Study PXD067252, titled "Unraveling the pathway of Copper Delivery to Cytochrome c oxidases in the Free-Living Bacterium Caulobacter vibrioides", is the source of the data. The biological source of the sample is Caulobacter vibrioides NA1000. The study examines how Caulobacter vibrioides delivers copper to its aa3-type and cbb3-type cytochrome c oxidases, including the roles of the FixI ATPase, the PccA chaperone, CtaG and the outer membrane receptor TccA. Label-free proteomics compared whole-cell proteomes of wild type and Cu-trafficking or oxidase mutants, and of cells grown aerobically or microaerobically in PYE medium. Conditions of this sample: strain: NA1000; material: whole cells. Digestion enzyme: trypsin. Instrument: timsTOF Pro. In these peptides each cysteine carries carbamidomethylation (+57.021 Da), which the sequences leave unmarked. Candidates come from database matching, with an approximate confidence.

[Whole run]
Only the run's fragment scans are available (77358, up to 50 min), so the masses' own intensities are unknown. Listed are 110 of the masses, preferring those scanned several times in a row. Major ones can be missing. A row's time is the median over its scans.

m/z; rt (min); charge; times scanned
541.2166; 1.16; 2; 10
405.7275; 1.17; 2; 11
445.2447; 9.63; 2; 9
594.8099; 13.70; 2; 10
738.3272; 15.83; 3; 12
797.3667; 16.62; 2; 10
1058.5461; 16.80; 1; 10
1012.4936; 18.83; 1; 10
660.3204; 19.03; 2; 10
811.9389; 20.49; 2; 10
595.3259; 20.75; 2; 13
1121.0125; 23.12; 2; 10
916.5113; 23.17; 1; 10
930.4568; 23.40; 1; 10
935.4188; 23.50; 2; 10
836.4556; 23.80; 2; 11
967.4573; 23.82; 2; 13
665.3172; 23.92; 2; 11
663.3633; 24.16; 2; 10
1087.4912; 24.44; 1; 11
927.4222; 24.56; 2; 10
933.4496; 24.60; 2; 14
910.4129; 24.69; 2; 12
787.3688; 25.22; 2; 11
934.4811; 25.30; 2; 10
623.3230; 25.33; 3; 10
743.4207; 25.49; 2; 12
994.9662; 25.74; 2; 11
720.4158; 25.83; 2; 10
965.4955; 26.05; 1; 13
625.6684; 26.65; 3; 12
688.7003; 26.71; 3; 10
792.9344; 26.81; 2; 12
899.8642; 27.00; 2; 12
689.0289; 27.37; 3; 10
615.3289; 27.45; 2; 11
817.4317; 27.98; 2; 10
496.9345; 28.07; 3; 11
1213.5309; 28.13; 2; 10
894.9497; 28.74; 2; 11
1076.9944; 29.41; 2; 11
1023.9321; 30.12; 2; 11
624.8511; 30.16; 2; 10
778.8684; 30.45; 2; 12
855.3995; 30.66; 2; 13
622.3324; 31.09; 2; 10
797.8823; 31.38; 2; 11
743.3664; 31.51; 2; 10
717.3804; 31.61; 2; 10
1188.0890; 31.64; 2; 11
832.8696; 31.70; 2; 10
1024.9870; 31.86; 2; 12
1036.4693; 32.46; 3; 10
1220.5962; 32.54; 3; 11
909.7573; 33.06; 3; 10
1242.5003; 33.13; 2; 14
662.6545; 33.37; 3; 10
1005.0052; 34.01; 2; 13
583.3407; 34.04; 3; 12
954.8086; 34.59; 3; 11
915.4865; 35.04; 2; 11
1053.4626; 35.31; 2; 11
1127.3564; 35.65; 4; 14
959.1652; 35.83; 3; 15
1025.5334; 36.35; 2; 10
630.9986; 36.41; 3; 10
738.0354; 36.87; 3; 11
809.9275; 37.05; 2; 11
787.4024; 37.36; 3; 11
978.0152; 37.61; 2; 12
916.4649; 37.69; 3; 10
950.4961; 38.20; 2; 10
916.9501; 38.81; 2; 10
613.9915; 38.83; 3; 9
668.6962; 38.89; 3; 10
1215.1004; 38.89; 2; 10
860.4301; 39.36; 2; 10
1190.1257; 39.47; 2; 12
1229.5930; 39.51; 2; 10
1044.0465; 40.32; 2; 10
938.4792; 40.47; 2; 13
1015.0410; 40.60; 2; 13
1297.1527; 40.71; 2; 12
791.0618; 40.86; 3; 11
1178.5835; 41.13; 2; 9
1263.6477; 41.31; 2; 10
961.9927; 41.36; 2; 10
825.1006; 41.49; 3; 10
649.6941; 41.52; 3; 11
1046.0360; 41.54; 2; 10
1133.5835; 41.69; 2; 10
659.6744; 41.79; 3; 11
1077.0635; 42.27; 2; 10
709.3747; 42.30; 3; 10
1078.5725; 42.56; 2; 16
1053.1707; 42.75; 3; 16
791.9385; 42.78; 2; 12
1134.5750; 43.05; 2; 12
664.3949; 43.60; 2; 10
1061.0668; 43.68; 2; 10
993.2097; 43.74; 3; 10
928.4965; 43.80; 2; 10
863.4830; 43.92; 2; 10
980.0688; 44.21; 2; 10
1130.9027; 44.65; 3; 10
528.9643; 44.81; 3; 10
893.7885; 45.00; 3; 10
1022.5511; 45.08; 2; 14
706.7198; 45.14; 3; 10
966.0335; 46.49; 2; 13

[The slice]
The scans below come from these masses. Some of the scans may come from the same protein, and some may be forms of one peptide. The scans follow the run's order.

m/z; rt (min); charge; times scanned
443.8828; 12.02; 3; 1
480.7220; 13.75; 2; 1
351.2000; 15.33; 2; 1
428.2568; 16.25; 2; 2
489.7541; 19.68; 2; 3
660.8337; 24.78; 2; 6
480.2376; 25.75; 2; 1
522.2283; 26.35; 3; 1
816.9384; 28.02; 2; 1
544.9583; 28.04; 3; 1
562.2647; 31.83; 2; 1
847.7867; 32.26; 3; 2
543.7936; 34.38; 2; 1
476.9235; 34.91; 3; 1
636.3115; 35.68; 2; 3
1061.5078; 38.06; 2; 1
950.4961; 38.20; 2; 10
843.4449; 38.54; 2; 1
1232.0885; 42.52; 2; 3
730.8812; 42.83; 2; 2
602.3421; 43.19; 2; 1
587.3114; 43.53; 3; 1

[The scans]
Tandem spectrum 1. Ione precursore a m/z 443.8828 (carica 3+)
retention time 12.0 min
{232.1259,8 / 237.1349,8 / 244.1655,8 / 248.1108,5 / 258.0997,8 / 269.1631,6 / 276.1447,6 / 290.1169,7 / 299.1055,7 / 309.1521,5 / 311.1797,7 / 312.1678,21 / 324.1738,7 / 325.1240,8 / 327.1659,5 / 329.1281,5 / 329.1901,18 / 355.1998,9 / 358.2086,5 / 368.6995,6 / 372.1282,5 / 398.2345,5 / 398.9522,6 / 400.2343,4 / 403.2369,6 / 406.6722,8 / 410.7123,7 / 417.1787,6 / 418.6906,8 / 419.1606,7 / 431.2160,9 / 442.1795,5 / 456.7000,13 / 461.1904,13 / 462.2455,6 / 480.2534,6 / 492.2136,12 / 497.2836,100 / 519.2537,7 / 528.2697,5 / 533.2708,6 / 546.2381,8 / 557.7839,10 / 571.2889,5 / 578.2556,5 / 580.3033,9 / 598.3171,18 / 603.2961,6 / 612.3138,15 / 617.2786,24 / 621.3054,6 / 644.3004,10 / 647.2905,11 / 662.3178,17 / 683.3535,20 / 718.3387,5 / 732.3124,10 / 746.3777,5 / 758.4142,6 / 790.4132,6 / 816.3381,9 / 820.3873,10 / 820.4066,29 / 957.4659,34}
Peak assignments: y5 662.3178; b4 480.2534; b10++ 578.2556; y7-NH3++ 417.1787; b2-H2O 248.1108; b4-H2O 462.2455
Call: HQTLMGNPEFR (prob. 85%)
Looks chimeric with: TNGVHHADPAPGR, 3+, precursor 443.55. Ions: y5 497.2836; y6 612.3138; y8 820.4066; y9 957.4659

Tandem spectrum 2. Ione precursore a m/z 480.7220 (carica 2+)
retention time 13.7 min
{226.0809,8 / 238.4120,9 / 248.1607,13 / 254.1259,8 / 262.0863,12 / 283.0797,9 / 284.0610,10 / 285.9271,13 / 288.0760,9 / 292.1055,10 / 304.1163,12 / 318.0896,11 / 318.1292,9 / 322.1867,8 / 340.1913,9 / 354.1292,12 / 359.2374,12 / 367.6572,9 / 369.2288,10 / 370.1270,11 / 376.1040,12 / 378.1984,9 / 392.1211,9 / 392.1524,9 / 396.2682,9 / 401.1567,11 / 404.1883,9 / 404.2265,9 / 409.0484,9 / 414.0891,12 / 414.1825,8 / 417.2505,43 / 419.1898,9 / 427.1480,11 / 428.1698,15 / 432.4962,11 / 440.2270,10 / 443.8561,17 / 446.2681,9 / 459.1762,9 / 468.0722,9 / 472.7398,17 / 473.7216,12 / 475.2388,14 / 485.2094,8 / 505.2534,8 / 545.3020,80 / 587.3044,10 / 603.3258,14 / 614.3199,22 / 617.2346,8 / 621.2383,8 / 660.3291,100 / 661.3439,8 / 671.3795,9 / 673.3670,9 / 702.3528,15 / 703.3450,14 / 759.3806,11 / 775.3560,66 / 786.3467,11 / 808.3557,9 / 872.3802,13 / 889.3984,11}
Peak assignments: y5 545.3020; y6 +N(+0.98) 660.3291; y7 +D 775.3560; y8 +N 889.3984; y8-NH3 872.3802
Call: ANDN(+0.98)GAEIR (prob. 99%)

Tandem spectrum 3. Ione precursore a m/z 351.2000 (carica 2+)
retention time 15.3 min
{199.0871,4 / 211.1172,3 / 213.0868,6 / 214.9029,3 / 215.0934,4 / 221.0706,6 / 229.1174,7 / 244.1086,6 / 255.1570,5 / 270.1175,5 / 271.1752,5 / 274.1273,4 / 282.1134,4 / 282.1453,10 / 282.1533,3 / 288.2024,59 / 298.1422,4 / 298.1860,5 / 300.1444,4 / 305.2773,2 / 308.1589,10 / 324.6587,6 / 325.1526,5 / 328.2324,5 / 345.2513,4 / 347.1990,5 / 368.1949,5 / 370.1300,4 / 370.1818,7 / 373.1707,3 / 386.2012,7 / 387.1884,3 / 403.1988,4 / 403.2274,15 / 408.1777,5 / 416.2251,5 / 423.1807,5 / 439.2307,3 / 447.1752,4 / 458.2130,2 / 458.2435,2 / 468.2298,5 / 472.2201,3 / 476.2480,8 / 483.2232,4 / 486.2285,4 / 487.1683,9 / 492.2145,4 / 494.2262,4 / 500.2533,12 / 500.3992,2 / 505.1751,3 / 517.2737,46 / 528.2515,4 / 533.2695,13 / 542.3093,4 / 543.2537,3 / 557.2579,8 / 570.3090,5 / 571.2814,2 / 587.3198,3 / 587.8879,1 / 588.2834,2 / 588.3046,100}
Peak assignments: no ion series assigned
Call: not identified

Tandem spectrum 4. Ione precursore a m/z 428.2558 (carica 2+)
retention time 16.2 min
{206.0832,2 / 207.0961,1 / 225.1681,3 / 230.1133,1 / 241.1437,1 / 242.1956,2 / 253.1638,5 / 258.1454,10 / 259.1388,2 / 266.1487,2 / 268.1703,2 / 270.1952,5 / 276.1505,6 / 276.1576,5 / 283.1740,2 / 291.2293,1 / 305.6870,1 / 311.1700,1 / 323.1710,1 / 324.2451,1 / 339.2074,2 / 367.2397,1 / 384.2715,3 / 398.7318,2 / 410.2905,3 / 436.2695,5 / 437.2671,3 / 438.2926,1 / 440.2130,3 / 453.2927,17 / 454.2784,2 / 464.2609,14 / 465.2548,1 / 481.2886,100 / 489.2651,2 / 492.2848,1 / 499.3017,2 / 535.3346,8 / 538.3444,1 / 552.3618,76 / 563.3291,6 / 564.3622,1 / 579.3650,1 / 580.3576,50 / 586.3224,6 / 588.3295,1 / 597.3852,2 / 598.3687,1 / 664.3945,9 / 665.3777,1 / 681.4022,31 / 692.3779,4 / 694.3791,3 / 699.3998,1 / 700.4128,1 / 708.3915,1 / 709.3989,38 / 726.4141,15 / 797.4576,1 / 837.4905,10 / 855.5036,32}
Peak assignments: y2 +EK 276.1576; y4 +NV 489.2651; y5 +P 586.3224; y6 +L 699.3998; b2 +RL 270.1952; b3 +P 367.2397; b4 +N 481.2886; b4++ 241.1437; b5 +V 580.3576; b6 +E 709.3989; y2-H2O 258.1454; y6-H2O 681.4022; b2-NH3 253.1638; b4-NH3 464.2609; b5-NH3 563.3291; b6-NH3 692.3779; a2 242.1956; a4 453.2927; a5 552.3618; prec 855.5036; internal PNV 311.1700; internal PNVE 440.2130
Call: RLPNVEK (prob. 99%)

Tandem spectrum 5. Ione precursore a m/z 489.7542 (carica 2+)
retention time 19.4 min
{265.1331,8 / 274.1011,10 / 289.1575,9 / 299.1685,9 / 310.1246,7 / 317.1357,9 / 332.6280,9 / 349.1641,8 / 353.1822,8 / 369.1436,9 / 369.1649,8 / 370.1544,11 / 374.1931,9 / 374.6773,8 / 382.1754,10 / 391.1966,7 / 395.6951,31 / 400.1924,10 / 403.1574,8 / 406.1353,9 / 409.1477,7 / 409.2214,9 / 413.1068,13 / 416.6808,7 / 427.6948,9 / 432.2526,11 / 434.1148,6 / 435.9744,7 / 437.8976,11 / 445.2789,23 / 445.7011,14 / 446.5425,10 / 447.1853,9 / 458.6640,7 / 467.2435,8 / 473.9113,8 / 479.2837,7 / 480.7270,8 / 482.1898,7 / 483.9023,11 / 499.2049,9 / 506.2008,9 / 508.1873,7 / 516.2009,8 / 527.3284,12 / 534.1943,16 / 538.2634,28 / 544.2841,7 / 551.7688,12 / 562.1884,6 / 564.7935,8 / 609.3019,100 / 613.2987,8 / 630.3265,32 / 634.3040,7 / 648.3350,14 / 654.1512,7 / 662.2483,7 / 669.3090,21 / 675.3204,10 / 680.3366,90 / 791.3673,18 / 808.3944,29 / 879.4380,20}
Peak assignments: y3 +FSR 409.2214; y4 +E 538.2634; y5 +A 609.3019; y6 +A 680.3366; y7 +Q 808.3944; y8 +A 879.4380; b3 +VAQ 299.1685; y7-NH3 791.3673; y7-H2O++ 395.6951; b4-NH3 353.1822
Call: VAQAAEFSR (prob. 99%)

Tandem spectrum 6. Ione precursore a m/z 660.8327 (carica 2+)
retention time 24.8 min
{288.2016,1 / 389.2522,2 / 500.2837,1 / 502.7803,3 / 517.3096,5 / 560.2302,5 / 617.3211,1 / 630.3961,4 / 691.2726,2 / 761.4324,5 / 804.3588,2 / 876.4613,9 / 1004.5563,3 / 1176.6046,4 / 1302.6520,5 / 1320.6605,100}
Peak assignments: y2 +LR 288.2016; y3 +T 389.2522; y4 +Q 517.3096; y5 +I 630.3961; y6 +M 761.4324; y7 +D 876.4613; y8 +K 1004.5563; y8++ 502.7803; y10 +GD 1176.6046; y11++ +G 617.3211; b6 560.2302; b7 +M 691.2726; b8 +I 804.3588; y4-NH3 500.2837; prec 1320.6605
Call: SGGDKDMIQTLR (prob. 99%)

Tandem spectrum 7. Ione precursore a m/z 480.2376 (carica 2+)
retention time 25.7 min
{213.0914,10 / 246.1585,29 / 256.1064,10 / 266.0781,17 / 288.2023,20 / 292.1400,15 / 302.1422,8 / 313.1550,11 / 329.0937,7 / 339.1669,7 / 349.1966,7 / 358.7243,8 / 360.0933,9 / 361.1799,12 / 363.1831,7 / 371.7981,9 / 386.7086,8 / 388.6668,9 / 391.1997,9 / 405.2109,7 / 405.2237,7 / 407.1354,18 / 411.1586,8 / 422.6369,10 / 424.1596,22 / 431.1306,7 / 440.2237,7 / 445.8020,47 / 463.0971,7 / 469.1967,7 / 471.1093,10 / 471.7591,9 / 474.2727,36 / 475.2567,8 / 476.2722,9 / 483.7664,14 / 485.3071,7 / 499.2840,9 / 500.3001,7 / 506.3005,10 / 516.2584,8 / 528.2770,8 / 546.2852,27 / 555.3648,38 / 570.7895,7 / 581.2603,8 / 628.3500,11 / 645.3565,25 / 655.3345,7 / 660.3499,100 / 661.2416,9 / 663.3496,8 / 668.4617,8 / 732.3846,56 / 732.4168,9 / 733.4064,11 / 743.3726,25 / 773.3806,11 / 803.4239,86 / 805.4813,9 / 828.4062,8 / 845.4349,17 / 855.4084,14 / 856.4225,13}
Peak assignments: y2 +AR 246.1585; y4 +LD 474.2727; y5 +W 660.3499; y7 +GQ 845.4349; y7-NH3 828.4062
Call: NGQWLDAR (prob. 99%)

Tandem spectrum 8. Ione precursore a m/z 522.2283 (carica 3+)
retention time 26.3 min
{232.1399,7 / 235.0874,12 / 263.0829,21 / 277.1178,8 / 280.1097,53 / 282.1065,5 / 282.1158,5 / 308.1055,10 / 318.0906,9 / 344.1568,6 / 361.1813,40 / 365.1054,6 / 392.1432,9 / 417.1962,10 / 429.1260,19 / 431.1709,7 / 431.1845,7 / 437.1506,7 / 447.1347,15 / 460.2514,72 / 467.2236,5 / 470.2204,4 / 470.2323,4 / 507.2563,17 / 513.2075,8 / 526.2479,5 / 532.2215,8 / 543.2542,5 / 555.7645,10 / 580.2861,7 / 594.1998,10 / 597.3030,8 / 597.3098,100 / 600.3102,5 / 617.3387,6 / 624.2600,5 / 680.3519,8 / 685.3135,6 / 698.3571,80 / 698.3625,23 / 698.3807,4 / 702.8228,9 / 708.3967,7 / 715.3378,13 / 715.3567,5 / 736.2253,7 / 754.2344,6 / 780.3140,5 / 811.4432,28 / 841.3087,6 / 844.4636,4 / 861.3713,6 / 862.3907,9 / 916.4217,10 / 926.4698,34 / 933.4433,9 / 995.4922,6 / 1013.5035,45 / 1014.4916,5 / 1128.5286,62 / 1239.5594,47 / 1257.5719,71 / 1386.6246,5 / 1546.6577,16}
Peak assignments: y2 +GR 232.1399; y3 +E 361.1813; y4 +V 460.2514; y5 +H 597.3098; y6 +T 698.3571; y7 +I 811.4432; y8 +D 926.4698; y9 +S 1013.5035; y9++ 507.2563; y10 +D 1128.5286; y11 +E 1257.5719; y12++ +F 702.8228; b2 +CF 308.1055; b3 +E 437.1506; b6 +DSD 754.2344; y3-NH3 344.1568; y5-NH3 580.2861; y6-H2O 680.3519; y9-H2O 995.4922; y10-H2O++ 555.7645; y11-H2O 1239.5594; y12-H2O 1386.6246; b6-H2O 736.2253; a2 280.1097; internal FE 277.1178; internal DSD 318.0906; internal FED 392.1432; internal SDIT 417.1962; internal EDSD 447.1347; internal DITH 467.2236
Call: CFEDSDITHVEGR (prob. 99%)

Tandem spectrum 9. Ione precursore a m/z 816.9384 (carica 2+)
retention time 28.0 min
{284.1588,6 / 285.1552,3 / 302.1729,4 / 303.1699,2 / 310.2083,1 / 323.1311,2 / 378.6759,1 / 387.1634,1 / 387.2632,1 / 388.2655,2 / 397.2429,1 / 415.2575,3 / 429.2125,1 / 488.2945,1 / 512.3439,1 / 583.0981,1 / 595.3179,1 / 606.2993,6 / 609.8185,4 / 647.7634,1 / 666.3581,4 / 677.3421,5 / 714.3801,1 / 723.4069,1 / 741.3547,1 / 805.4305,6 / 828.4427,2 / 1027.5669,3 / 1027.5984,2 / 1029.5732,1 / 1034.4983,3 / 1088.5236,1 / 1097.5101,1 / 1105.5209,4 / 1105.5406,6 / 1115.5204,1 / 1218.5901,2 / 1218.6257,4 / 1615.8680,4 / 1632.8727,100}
Peak assignments: y5 606.2993; y6 +A 677.3421; y7 +K 805.4305; y9 +ND 1034.4983; y10 +A 1105.5406; y11 +L 1218.6257; y11++ 609.8185; y12++ +I 666.3581; b3 +STL 302.1729; b4 +I 415.2575; b8 828.4427; b10 +KA 1027.5669; y10-NH3 1088.5236; y13-NH3++ 714.3801; b3-H2O 284.1588; b4-H2O 397.2429; a4 387.2632; prec 1632.8727; internal ANDK 429.2125
Call: STLILANDKAPNGYR (prob. 99%)

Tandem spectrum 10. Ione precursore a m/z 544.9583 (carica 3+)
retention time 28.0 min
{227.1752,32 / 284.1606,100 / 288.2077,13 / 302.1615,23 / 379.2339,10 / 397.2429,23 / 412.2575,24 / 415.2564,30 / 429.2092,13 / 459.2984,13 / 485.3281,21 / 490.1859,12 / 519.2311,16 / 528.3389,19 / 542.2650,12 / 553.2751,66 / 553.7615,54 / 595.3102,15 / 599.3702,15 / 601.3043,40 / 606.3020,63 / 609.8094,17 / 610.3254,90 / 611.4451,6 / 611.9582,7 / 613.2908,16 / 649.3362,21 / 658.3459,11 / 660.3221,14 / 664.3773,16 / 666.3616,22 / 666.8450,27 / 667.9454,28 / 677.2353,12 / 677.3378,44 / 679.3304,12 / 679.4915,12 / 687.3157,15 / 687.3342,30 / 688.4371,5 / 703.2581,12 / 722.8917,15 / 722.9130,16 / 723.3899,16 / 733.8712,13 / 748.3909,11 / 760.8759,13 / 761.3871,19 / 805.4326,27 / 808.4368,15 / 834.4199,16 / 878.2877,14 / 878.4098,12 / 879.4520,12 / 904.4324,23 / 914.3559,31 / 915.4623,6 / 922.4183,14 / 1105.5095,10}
Same neutral mass as scan 9, at another charge and at about the same time. Shared peaks include that scan's b4, y5, y6, y7, y11++ and y12++.
Peak assignments: y5 606.3020; y6 +A 677.3378; y7 +K 805.4326; y10++ +AND 553.2751; y11++ +L 609.8094; y12++ +I 666.3616; y13++ +L 722.8917; b4 415.2564; b5 +L 528.3389; b6 +A 599.3702; y6-NH3 660.3221; y11-NH3++ 601.3043; b3-H2O 284.1606; b4-H2O 397.2429; internal ILAN 412.2575; internal ANDK 429.2092; y13++ iso1 723.3899
Call: STLILANDKAPNGYR (prob. 90%)

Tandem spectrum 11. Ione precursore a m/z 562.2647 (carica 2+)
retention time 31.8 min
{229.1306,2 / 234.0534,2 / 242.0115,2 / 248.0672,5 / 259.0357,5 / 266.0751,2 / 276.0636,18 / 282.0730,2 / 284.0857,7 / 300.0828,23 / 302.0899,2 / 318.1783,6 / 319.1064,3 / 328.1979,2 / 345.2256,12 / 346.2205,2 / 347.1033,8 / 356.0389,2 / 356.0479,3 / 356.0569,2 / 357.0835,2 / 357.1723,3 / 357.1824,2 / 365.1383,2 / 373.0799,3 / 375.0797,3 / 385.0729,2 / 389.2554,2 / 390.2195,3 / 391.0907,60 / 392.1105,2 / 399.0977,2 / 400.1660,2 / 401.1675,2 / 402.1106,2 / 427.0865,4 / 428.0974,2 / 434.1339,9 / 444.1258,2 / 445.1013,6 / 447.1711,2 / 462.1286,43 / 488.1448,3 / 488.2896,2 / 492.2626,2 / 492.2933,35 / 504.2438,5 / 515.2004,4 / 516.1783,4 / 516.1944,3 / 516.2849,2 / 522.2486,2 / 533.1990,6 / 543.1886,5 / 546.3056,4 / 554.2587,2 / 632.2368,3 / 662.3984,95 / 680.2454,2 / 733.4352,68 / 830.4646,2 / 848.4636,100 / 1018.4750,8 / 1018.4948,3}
Peak assignments: y3 +VAR 345.2256; y4 +F 492.2933; y6 +VA 662.3984; y7 +A 733.4352; y8 +D 848.4636; b2 +DC 276.0636; b3 +D 391.0907; b4 +A 462.1286; b6 +VA 632.2368; y2-NH3 229.1306; y3-NH3 328.1979; y5-NH3 546.3056; b3-H2O 373.0799; b5-H2O 543.1886; a2 248.0672; a4 434.1339; internal CDA 347.1033
Call: DCDAVAFVAR (prob. 99%)

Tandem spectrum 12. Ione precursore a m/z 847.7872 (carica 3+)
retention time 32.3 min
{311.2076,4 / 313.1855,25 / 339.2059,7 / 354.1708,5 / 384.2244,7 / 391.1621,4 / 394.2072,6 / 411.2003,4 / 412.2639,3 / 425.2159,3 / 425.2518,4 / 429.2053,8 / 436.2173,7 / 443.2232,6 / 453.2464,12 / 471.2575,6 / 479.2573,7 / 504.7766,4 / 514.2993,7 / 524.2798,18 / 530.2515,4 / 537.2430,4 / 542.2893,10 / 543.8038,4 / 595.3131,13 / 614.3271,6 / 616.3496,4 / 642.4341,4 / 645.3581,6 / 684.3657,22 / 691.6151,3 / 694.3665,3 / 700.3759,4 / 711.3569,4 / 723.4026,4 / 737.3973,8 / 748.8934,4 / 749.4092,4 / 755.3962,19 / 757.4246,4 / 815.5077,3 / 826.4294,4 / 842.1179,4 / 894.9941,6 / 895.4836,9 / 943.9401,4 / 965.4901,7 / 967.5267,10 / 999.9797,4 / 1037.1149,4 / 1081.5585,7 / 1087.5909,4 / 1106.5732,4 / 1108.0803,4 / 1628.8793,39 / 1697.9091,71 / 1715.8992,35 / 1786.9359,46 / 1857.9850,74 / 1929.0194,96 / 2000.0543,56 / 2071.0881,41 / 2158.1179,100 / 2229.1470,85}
Peak assignments: y6 711.3569; y16 1628.8793; y17 +S 1715.8992; y18 +A 1786.9359; y19 +A 1857.9850; y20 +A 1929.0194; y21 +A 2000.0543; y22 +A 2071.0881; y23 +S 2158.1179; y24 +A 2229.1470; b4 313.1855; b5 +A 384.2244; b6 +S 471.2575; b7 +A 542.2893; b9 +AA 684.3657; b10 +A 755.3962; b11 +A 826.4294; b14 +SPA 1081.5585; y17-H2O 1697.9091; y24-NH3++ 1106.5732; b6-H2O 453.2464; b7-H2O 524.2798; b8-H2O 595.3131; b10-H2O 737.3973; a7 514.2993; prec-NH3+++ 842.1179
Call: AGAIASAAAAASPATAPAPVGRPNPMPR (prob. 90%)

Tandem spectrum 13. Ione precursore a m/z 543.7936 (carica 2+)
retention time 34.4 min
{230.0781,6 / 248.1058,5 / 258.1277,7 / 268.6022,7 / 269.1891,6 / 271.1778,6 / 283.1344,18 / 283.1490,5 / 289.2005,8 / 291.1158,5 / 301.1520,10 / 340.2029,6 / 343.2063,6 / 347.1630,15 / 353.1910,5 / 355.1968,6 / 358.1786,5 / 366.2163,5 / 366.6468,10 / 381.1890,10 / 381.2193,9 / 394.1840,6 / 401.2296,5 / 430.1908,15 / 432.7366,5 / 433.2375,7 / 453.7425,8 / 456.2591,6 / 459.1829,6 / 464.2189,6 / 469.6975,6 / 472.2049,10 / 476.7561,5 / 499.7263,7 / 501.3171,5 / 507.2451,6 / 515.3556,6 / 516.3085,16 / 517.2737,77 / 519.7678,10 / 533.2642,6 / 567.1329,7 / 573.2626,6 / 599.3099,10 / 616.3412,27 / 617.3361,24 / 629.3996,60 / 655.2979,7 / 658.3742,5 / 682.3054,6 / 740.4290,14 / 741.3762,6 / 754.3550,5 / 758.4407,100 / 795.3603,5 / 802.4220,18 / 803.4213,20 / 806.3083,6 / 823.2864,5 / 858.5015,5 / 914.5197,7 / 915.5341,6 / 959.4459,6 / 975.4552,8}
Peak assignments: y4 516.3085; y5 +L 629.3996; y6 +E 758.4407; y8 +GV 914.5197; b3 +GDG 230.0781; y2-NH3 271.1778; y6-H2O 740.4290; b7-H2O 682.3054
Call: GDGVELEVIR (prob. 99%)

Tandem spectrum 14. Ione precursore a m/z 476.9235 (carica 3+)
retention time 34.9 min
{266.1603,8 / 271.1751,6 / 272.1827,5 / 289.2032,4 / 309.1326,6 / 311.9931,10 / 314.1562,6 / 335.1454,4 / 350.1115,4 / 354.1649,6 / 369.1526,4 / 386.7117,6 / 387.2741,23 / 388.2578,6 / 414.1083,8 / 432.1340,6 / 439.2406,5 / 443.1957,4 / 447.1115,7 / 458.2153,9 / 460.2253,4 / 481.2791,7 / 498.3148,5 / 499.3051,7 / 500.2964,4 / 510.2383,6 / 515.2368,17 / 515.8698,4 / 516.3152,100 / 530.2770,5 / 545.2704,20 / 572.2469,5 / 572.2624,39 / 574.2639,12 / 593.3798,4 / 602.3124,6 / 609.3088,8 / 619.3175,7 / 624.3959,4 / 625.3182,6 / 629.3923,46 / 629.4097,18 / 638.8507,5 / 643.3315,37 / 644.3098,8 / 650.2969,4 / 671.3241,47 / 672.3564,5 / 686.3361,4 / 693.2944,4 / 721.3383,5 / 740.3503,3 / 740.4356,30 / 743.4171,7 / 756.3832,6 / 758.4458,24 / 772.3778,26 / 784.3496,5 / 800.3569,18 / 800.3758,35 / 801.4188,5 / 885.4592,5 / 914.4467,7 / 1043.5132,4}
Against scan 13, this peptide measures about 342.18 Da heavier. Recurring here: scan 13's y4, y5 and y6. Shifted by that mass: that scan's b3 to 572.2624 (b5 here).
Peak assignments: y3 +VIR 387.2741; y4 +E 516.3152; y5 +L 629.3923; y6 +E 758.4458; b4 515.2368; b5 +G 572.2624; b6 +V 671.3241; b7 +E 800.3758; y2-NH3 271.1751; y6-H2O 740.4356; b11-NH3++ 619.3175; a6 643.3315; a7 772.3778
Call: WRGDGVELEVIR (prob. 99%)

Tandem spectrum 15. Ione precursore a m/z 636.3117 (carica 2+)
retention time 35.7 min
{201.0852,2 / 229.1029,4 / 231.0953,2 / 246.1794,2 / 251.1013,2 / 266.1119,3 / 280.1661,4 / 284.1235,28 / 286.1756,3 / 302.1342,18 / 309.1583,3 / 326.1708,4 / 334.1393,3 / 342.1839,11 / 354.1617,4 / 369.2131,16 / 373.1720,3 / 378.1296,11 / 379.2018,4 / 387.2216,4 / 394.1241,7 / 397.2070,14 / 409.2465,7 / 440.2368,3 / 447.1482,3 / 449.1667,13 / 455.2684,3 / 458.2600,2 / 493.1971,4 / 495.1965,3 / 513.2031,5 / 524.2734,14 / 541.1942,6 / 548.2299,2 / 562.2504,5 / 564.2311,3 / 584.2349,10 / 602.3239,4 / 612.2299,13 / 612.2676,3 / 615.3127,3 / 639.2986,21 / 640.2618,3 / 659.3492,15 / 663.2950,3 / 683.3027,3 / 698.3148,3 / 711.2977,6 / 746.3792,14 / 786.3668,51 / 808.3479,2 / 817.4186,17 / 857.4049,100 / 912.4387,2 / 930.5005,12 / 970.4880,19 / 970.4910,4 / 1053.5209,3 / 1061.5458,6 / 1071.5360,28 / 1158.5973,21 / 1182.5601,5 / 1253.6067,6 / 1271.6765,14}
Peak assignments: y2 +VK 246.1794; y3 +Y 409.2465; y4 +D 524.2734; y5 +D 639.2986; y6 +F 786.3668; y7 +A 857.4049; y8 +I 970.4880; y9 +T 1071.5360; b2 +AE 201.0852; b3 +T 302.1342; y9-H2O 1053.5209; y10-H2O 1182.5601; b3-H2O 284.1235; b4-H2O 397.2070; b6-H2O 615.3127; internal ET 231.0953; internal TIA 286.1756; internal AFD 334.1393; internal FDD 378.1296; internal DDY 394.1241; internal AFDD 449.1667; internal FDDY 541.1942
Call: AETIAFDDYVK (prob. 99%)
Looks chimeric with: IPMLASGGIADAR, 2+, precursor 636.34. Ions: b3 342.1839; b4 455.2684; y6 602.3239; y7 659.3492; y8 746.3792; y9 817.4186; y10 930.5005; y11 1061.5458; y12 1158.5973

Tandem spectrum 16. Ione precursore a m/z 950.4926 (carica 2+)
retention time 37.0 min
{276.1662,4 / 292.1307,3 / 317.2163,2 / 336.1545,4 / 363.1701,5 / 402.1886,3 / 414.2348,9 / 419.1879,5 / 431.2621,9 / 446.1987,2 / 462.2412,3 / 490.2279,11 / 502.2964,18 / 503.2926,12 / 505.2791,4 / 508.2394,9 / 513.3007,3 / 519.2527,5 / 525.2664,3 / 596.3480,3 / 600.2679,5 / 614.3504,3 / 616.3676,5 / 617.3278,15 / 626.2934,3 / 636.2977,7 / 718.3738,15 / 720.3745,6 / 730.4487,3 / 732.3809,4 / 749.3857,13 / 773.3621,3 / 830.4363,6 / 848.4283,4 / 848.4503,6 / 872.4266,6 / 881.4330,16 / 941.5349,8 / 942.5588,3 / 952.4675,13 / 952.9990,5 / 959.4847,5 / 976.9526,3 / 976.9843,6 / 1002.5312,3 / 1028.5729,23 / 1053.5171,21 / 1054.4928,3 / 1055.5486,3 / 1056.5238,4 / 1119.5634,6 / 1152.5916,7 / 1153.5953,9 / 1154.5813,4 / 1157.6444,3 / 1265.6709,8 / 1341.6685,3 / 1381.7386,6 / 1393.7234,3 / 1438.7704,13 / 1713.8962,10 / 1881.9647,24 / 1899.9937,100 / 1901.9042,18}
Peak assignments: y2 +TR 276.1662; y4 +QV 503.2926; y5 +I 616.3676; y8 +PDI 941.5349; y9 +S 1028.5729; y12 +PQQ 1381.7386; y13 +G 1438.7704; y16 +FGA 1713.8962; b5 462.2412; b6 +G 519.2527; b9 +PQQ 872.4266; b11 +SP 1056.5238; y16-H2O++ 848.4503; prec 1899.9937
Call: VSFGAGPQQSPDIIQVTR (prob. 90%)

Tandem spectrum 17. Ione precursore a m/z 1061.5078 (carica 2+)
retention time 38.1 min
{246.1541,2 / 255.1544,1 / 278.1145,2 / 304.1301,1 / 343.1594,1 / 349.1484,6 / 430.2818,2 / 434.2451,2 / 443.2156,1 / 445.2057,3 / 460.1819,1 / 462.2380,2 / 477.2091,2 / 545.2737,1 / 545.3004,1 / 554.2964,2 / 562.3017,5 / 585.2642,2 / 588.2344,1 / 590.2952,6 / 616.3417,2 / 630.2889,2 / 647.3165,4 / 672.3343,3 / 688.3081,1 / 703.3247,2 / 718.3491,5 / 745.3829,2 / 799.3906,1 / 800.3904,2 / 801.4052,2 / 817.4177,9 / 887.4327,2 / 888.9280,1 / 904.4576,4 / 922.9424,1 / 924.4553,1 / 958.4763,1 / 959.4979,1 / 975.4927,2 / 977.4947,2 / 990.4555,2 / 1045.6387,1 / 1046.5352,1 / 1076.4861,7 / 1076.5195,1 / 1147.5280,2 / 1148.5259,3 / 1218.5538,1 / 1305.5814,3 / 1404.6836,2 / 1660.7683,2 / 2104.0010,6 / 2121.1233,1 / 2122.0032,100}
Peak assignments: y2 +AR 246.1541; y4 +IA 430.2818; y5 +D 545.3004; y6 +A 616.3417; y7 +E 745.3829; y10 +SED 1076.4861; y11 +A 1147.5280; y12 +A 1218.5538; y13 +S 1305.5814; y14 +V 1404.6836; y17 +QGA 1660.7683; y18++ +L 887.4327; y19++ +A 922.9424; b2 +YN 278.1145; b3 +A 349.1484; b4 +L 462.2380; b5 +Q 590.2952; b6 +G 647.3165; b7 +A 718.3491; b8 +V 817.4177; b9 +S 904.4576; b10 +A 975.4927; b11 +A 1046.5352; b4-NH3 445.2057; b6-NH3 630.2889; b8-NH3 800.3904; b10-NH3 958.4763; a5 562.3017; prec 2122.0032
Call: YNALQGAVSAASEDEADIAAR (prob. 99%)

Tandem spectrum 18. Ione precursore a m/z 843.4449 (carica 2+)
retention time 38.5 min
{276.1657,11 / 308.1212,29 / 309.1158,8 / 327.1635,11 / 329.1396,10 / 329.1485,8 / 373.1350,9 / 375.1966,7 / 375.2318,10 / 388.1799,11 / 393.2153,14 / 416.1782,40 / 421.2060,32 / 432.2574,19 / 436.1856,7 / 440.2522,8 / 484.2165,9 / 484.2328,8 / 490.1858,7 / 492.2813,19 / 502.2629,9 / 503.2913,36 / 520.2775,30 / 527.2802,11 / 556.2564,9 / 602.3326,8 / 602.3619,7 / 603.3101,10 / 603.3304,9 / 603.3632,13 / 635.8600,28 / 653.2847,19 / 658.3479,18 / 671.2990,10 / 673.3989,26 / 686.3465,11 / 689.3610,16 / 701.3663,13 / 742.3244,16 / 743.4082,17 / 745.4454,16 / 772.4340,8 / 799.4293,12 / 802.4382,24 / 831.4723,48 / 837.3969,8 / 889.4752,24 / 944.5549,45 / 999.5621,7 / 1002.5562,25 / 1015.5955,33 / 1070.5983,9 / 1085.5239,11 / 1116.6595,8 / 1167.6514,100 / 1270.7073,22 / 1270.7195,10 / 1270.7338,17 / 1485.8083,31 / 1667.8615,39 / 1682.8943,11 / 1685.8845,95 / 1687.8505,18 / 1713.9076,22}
Peak assignments: y2 +TR 276.1657; y3 +V 375.2318; y4 +G 432.2574; y5 +A 503.2913; y6 +V 602.3619; y7 +A 673.3989; y9 +SA 831.4723; y10 +L 944.5549; y11 +A 1015.5955; y14 +PSA 1270.7073; y14++ 635.8600; y16 +QS 1485.8083; y16++ 743.4082; b3 +AEQ 329.1485; b4 +S 416.1782; b7 +PSA 671.2990; b8 +A 742.3244; b7-H2O 653.2847; b9-H2O 837.3969; a4 388.1799; prec 1685.8845; internal PSAAL 440.2522; internal PSAALS 527.2802
Call: AEQSPSAALSAAVAGVTR (prob. 99%)
Looks chimeric with: SGYLVPAAGVVEVNGVR, 2+, precursor 843.96. Ions: b4 421.2060; b5 520.2775; y7 772.4340; y10 999.5621; y11 1070.5983; y12 1167.6514

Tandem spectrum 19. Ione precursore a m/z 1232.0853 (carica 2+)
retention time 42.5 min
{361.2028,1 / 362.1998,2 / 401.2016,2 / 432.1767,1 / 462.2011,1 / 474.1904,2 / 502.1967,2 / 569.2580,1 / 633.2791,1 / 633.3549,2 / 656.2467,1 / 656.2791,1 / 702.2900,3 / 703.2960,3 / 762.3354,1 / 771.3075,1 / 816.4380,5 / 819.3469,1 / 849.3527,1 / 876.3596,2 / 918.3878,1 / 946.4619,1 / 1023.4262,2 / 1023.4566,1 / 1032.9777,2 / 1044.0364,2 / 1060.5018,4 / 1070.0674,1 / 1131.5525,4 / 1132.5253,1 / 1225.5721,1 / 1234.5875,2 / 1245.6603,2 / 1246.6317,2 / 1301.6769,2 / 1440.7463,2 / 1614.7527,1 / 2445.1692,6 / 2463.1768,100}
Peak assignments: y2 +WR 361.2028; y7 816.4380; y9 +DE 1060.5018; y10 +A 1131.5525; y13 +PVL 1440.7463; b4 401.2016; b7 +DAD 702.2900; b8 +F 849.3527; b10 +SS 1023.4262; y19-NH3++ 1023.4566; b6-H2O 569.2580; b9-H2O 918.3878; prec 2463.1768
Call: LSEADADFSSPVLADEPSSALWR (prob. 90%)

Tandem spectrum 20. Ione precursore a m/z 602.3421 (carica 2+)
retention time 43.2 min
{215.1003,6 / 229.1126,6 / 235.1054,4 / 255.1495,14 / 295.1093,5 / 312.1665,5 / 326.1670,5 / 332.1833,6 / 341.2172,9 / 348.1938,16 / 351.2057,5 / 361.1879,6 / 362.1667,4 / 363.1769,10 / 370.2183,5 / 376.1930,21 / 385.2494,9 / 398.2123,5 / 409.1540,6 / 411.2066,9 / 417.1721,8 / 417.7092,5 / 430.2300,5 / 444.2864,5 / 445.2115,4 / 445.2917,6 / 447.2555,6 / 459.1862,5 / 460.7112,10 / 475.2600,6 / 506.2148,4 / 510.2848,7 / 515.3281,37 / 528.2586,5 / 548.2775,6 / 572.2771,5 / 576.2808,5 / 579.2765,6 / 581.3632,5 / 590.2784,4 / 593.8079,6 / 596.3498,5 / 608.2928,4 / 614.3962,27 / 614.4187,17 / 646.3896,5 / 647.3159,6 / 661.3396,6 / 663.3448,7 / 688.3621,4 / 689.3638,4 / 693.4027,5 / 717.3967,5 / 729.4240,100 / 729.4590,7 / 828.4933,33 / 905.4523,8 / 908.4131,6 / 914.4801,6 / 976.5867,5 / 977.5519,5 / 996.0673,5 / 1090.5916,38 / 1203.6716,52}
Peak assignments: y4 444.2864; y5 +A 515.3281; y6 +V 614.3962; y7 +D 729.4240; y8 +V 828.4933; y10 +N(+0.98)F 1090.5916; b3 +IN(+0.98)F 376.1930; b4 +V 475.2600; b5 +D 590.2784; b6 +V 689.3638; b5-H2O 572.2771; a3 348.1938; prec 1203.6716; internal VD 215.1003; internal VAGL 341.2172
Call: IN(+0.98)FVDVAGLVR (prob. 99%)

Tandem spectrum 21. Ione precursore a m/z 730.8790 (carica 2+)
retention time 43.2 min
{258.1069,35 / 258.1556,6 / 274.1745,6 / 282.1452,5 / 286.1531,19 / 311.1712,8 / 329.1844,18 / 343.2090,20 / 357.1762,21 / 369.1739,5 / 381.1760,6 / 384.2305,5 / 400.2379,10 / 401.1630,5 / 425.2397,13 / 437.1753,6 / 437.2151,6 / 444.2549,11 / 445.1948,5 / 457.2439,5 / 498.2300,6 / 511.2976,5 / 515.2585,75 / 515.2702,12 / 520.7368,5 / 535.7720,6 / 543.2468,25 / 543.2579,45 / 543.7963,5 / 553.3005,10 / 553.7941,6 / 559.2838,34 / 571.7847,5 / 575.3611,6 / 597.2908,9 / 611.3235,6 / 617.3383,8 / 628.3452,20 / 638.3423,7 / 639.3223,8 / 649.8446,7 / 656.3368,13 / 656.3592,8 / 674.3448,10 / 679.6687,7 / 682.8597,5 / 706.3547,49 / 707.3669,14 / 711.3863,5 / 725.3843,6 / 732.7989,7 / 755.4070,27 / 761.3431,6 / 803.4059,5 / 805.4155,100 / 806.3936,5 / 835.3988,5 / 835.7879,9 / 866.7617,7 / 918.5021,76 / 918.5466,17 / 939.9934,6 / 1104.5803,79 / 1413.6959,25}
Peak assignments: y3 +PAR 343.2090; y4 +T 444.2549; y5 +D 559.2838; y6 +F 706.3547; y7 +V 805.4155; y8 +I 918.5021; y9 +W 1104.5803; b3 +GEA 258.1069; b4 +V 357.1762; b5 +W 543.2579; b6 +I 656.3368; b7 +V 755.4070; y9-H2O++ 543.7963; a5 515.2585; a6 628.3452; internal VW 286.1531
Call: GEAVWIVFDTPAR (prob. 99%)

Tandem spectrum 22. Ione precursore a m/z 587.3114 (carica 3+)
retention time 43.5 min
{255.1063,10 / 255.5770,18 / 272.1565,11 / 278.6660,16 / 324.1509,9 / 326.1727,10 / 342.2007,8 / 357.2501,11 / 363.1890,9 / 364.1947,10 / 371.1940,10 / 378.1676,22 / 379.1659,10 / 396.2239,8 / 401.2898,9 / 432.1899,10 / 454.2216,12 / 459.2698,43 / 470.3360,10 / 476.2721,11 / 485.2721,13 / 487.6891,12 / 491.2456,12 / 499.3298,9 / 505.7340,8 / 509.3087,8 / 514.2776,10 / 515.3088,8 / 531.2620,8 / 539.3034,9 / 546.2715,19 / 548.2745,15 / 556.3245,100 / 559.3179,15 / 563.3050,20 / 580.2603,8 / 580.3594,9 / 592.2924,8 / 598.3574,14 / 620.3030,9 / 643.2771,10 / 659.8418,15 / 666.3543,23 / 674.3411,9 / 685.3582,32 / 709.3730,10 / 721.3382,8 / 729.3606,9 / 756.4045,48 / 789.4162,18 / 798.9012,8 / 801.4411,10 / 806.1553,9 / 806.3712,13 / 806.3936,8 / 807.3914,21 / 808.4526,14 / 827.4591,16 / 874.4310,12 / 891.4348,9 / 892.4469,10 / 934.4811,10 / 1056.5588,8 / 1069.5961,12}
Peak assignments: y4 459.2698; y5 +P 556.3245; y5++ 278.6660; y6 +E 685.3582; y7 +A 756.4045; b3 +TEF 378.1676; b4 +L 491.2456; b5 +E 620.3030; b6 +T 721.3382; b8 +LG 891.4348; y5-NH3 539.3034; internal GLAE 371.1940
Call: TEFLETLGLAEPGLNR (prob. 99%)

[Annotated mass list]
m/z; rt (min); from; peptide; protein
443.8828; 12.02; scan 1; HQTLMGNPEFR; Endoglucanase H (A0A0H3C9N9)
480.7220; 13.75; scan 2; ANDN(+0.98)GAEIR; Exported protein (A0A0H3C6U0)
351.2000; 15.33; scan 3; unknown; -
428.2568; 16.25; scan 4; RLPNVEK; ychF
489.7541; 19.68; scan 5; VAQAAEFSR; Endoglucanase H (A0A0H3C9N9)
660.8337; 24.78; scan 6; SGGDKDMIQTLR; ychF
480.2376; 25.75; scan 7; NGQWLDAR; Endoglucanase H (A0A0H3C9N9)
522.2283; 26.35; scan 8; CFEDSDITHVEGR; ychF
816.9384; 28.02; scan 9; STLILANDKAPNGYR; Exported protein (A0A0H3C6U0)
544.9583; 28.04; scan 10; STLILANDKAPNGYR; Exported protein (A0A0H3C6U0)
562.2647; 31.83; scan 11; DCDAVAFVAR; ychF
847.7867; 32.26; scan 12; AGAIASAAAAASPATAPAPVGRPNPMPR; Endoglucanase H (A0A0H3C9N9)
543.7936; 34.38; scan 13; GDGVELEVIR; Endoglucanase H (A0A0H3C9N9)
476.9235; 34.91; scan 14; WRGDGVELEVIR; Endoglucanase H (A0A0H3C9N9)
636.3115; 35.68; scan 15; AETIAFDDYVK; ychF
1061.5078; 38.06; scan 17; YNALQGAVSAASEDEADIAAR; Endoglucanase H (A0A0H3C9N9)
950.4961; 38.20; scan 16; VSFGAGPQQSPDIIQVTR; Endoglucanase H (A0A0H3C9N9)
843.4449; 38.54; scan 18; AEQSPSAALSAAVAGVTR; Endoglucanase H (A0A0H3C9N9)
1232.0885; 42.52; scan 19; LSEADADFSSPVLADEPSSALWR; Endoglucanase H (A0A0H3C9N9)
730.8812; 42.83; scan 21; GEAVWIVFDTPAR; Endoglucanase H (A0A0H3C9N9)
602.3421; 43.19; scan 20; IN(+0.98)FVDVAGLVR; ychF
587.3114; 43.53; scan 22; TEFLETLGLAEPGLNR; ychF

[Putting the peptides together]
- Scans 1, 5, 7, 12, 13, 14, 16, 17, 18, 19 and 21: 11 peptides of Endoglucanase H (CCNA_02137, A0A0H3C9N9). These scans cover residues 41-49, 133-160, 193-205, 253-288, 402-422, 449-459, 472-494, 501-508 and 633-644 of its 958 residues.
- Scans 2, 9 and 10: 2 peptides of Exported protein (CCNA_01521, A0A0H3C6U0). These scans cover residues 194-202 and 212-226 of its 271 residues.
- Scans 4, 6, 8, 11, 15, 20 and 22: 7 peptides of Ribosome-binding ATPase YchF (ychF, A0A0H3C709). These scans cover residues 69-79, 97-119, 144-150, 154-165, 256-271 and 322-332 of its 366 residues.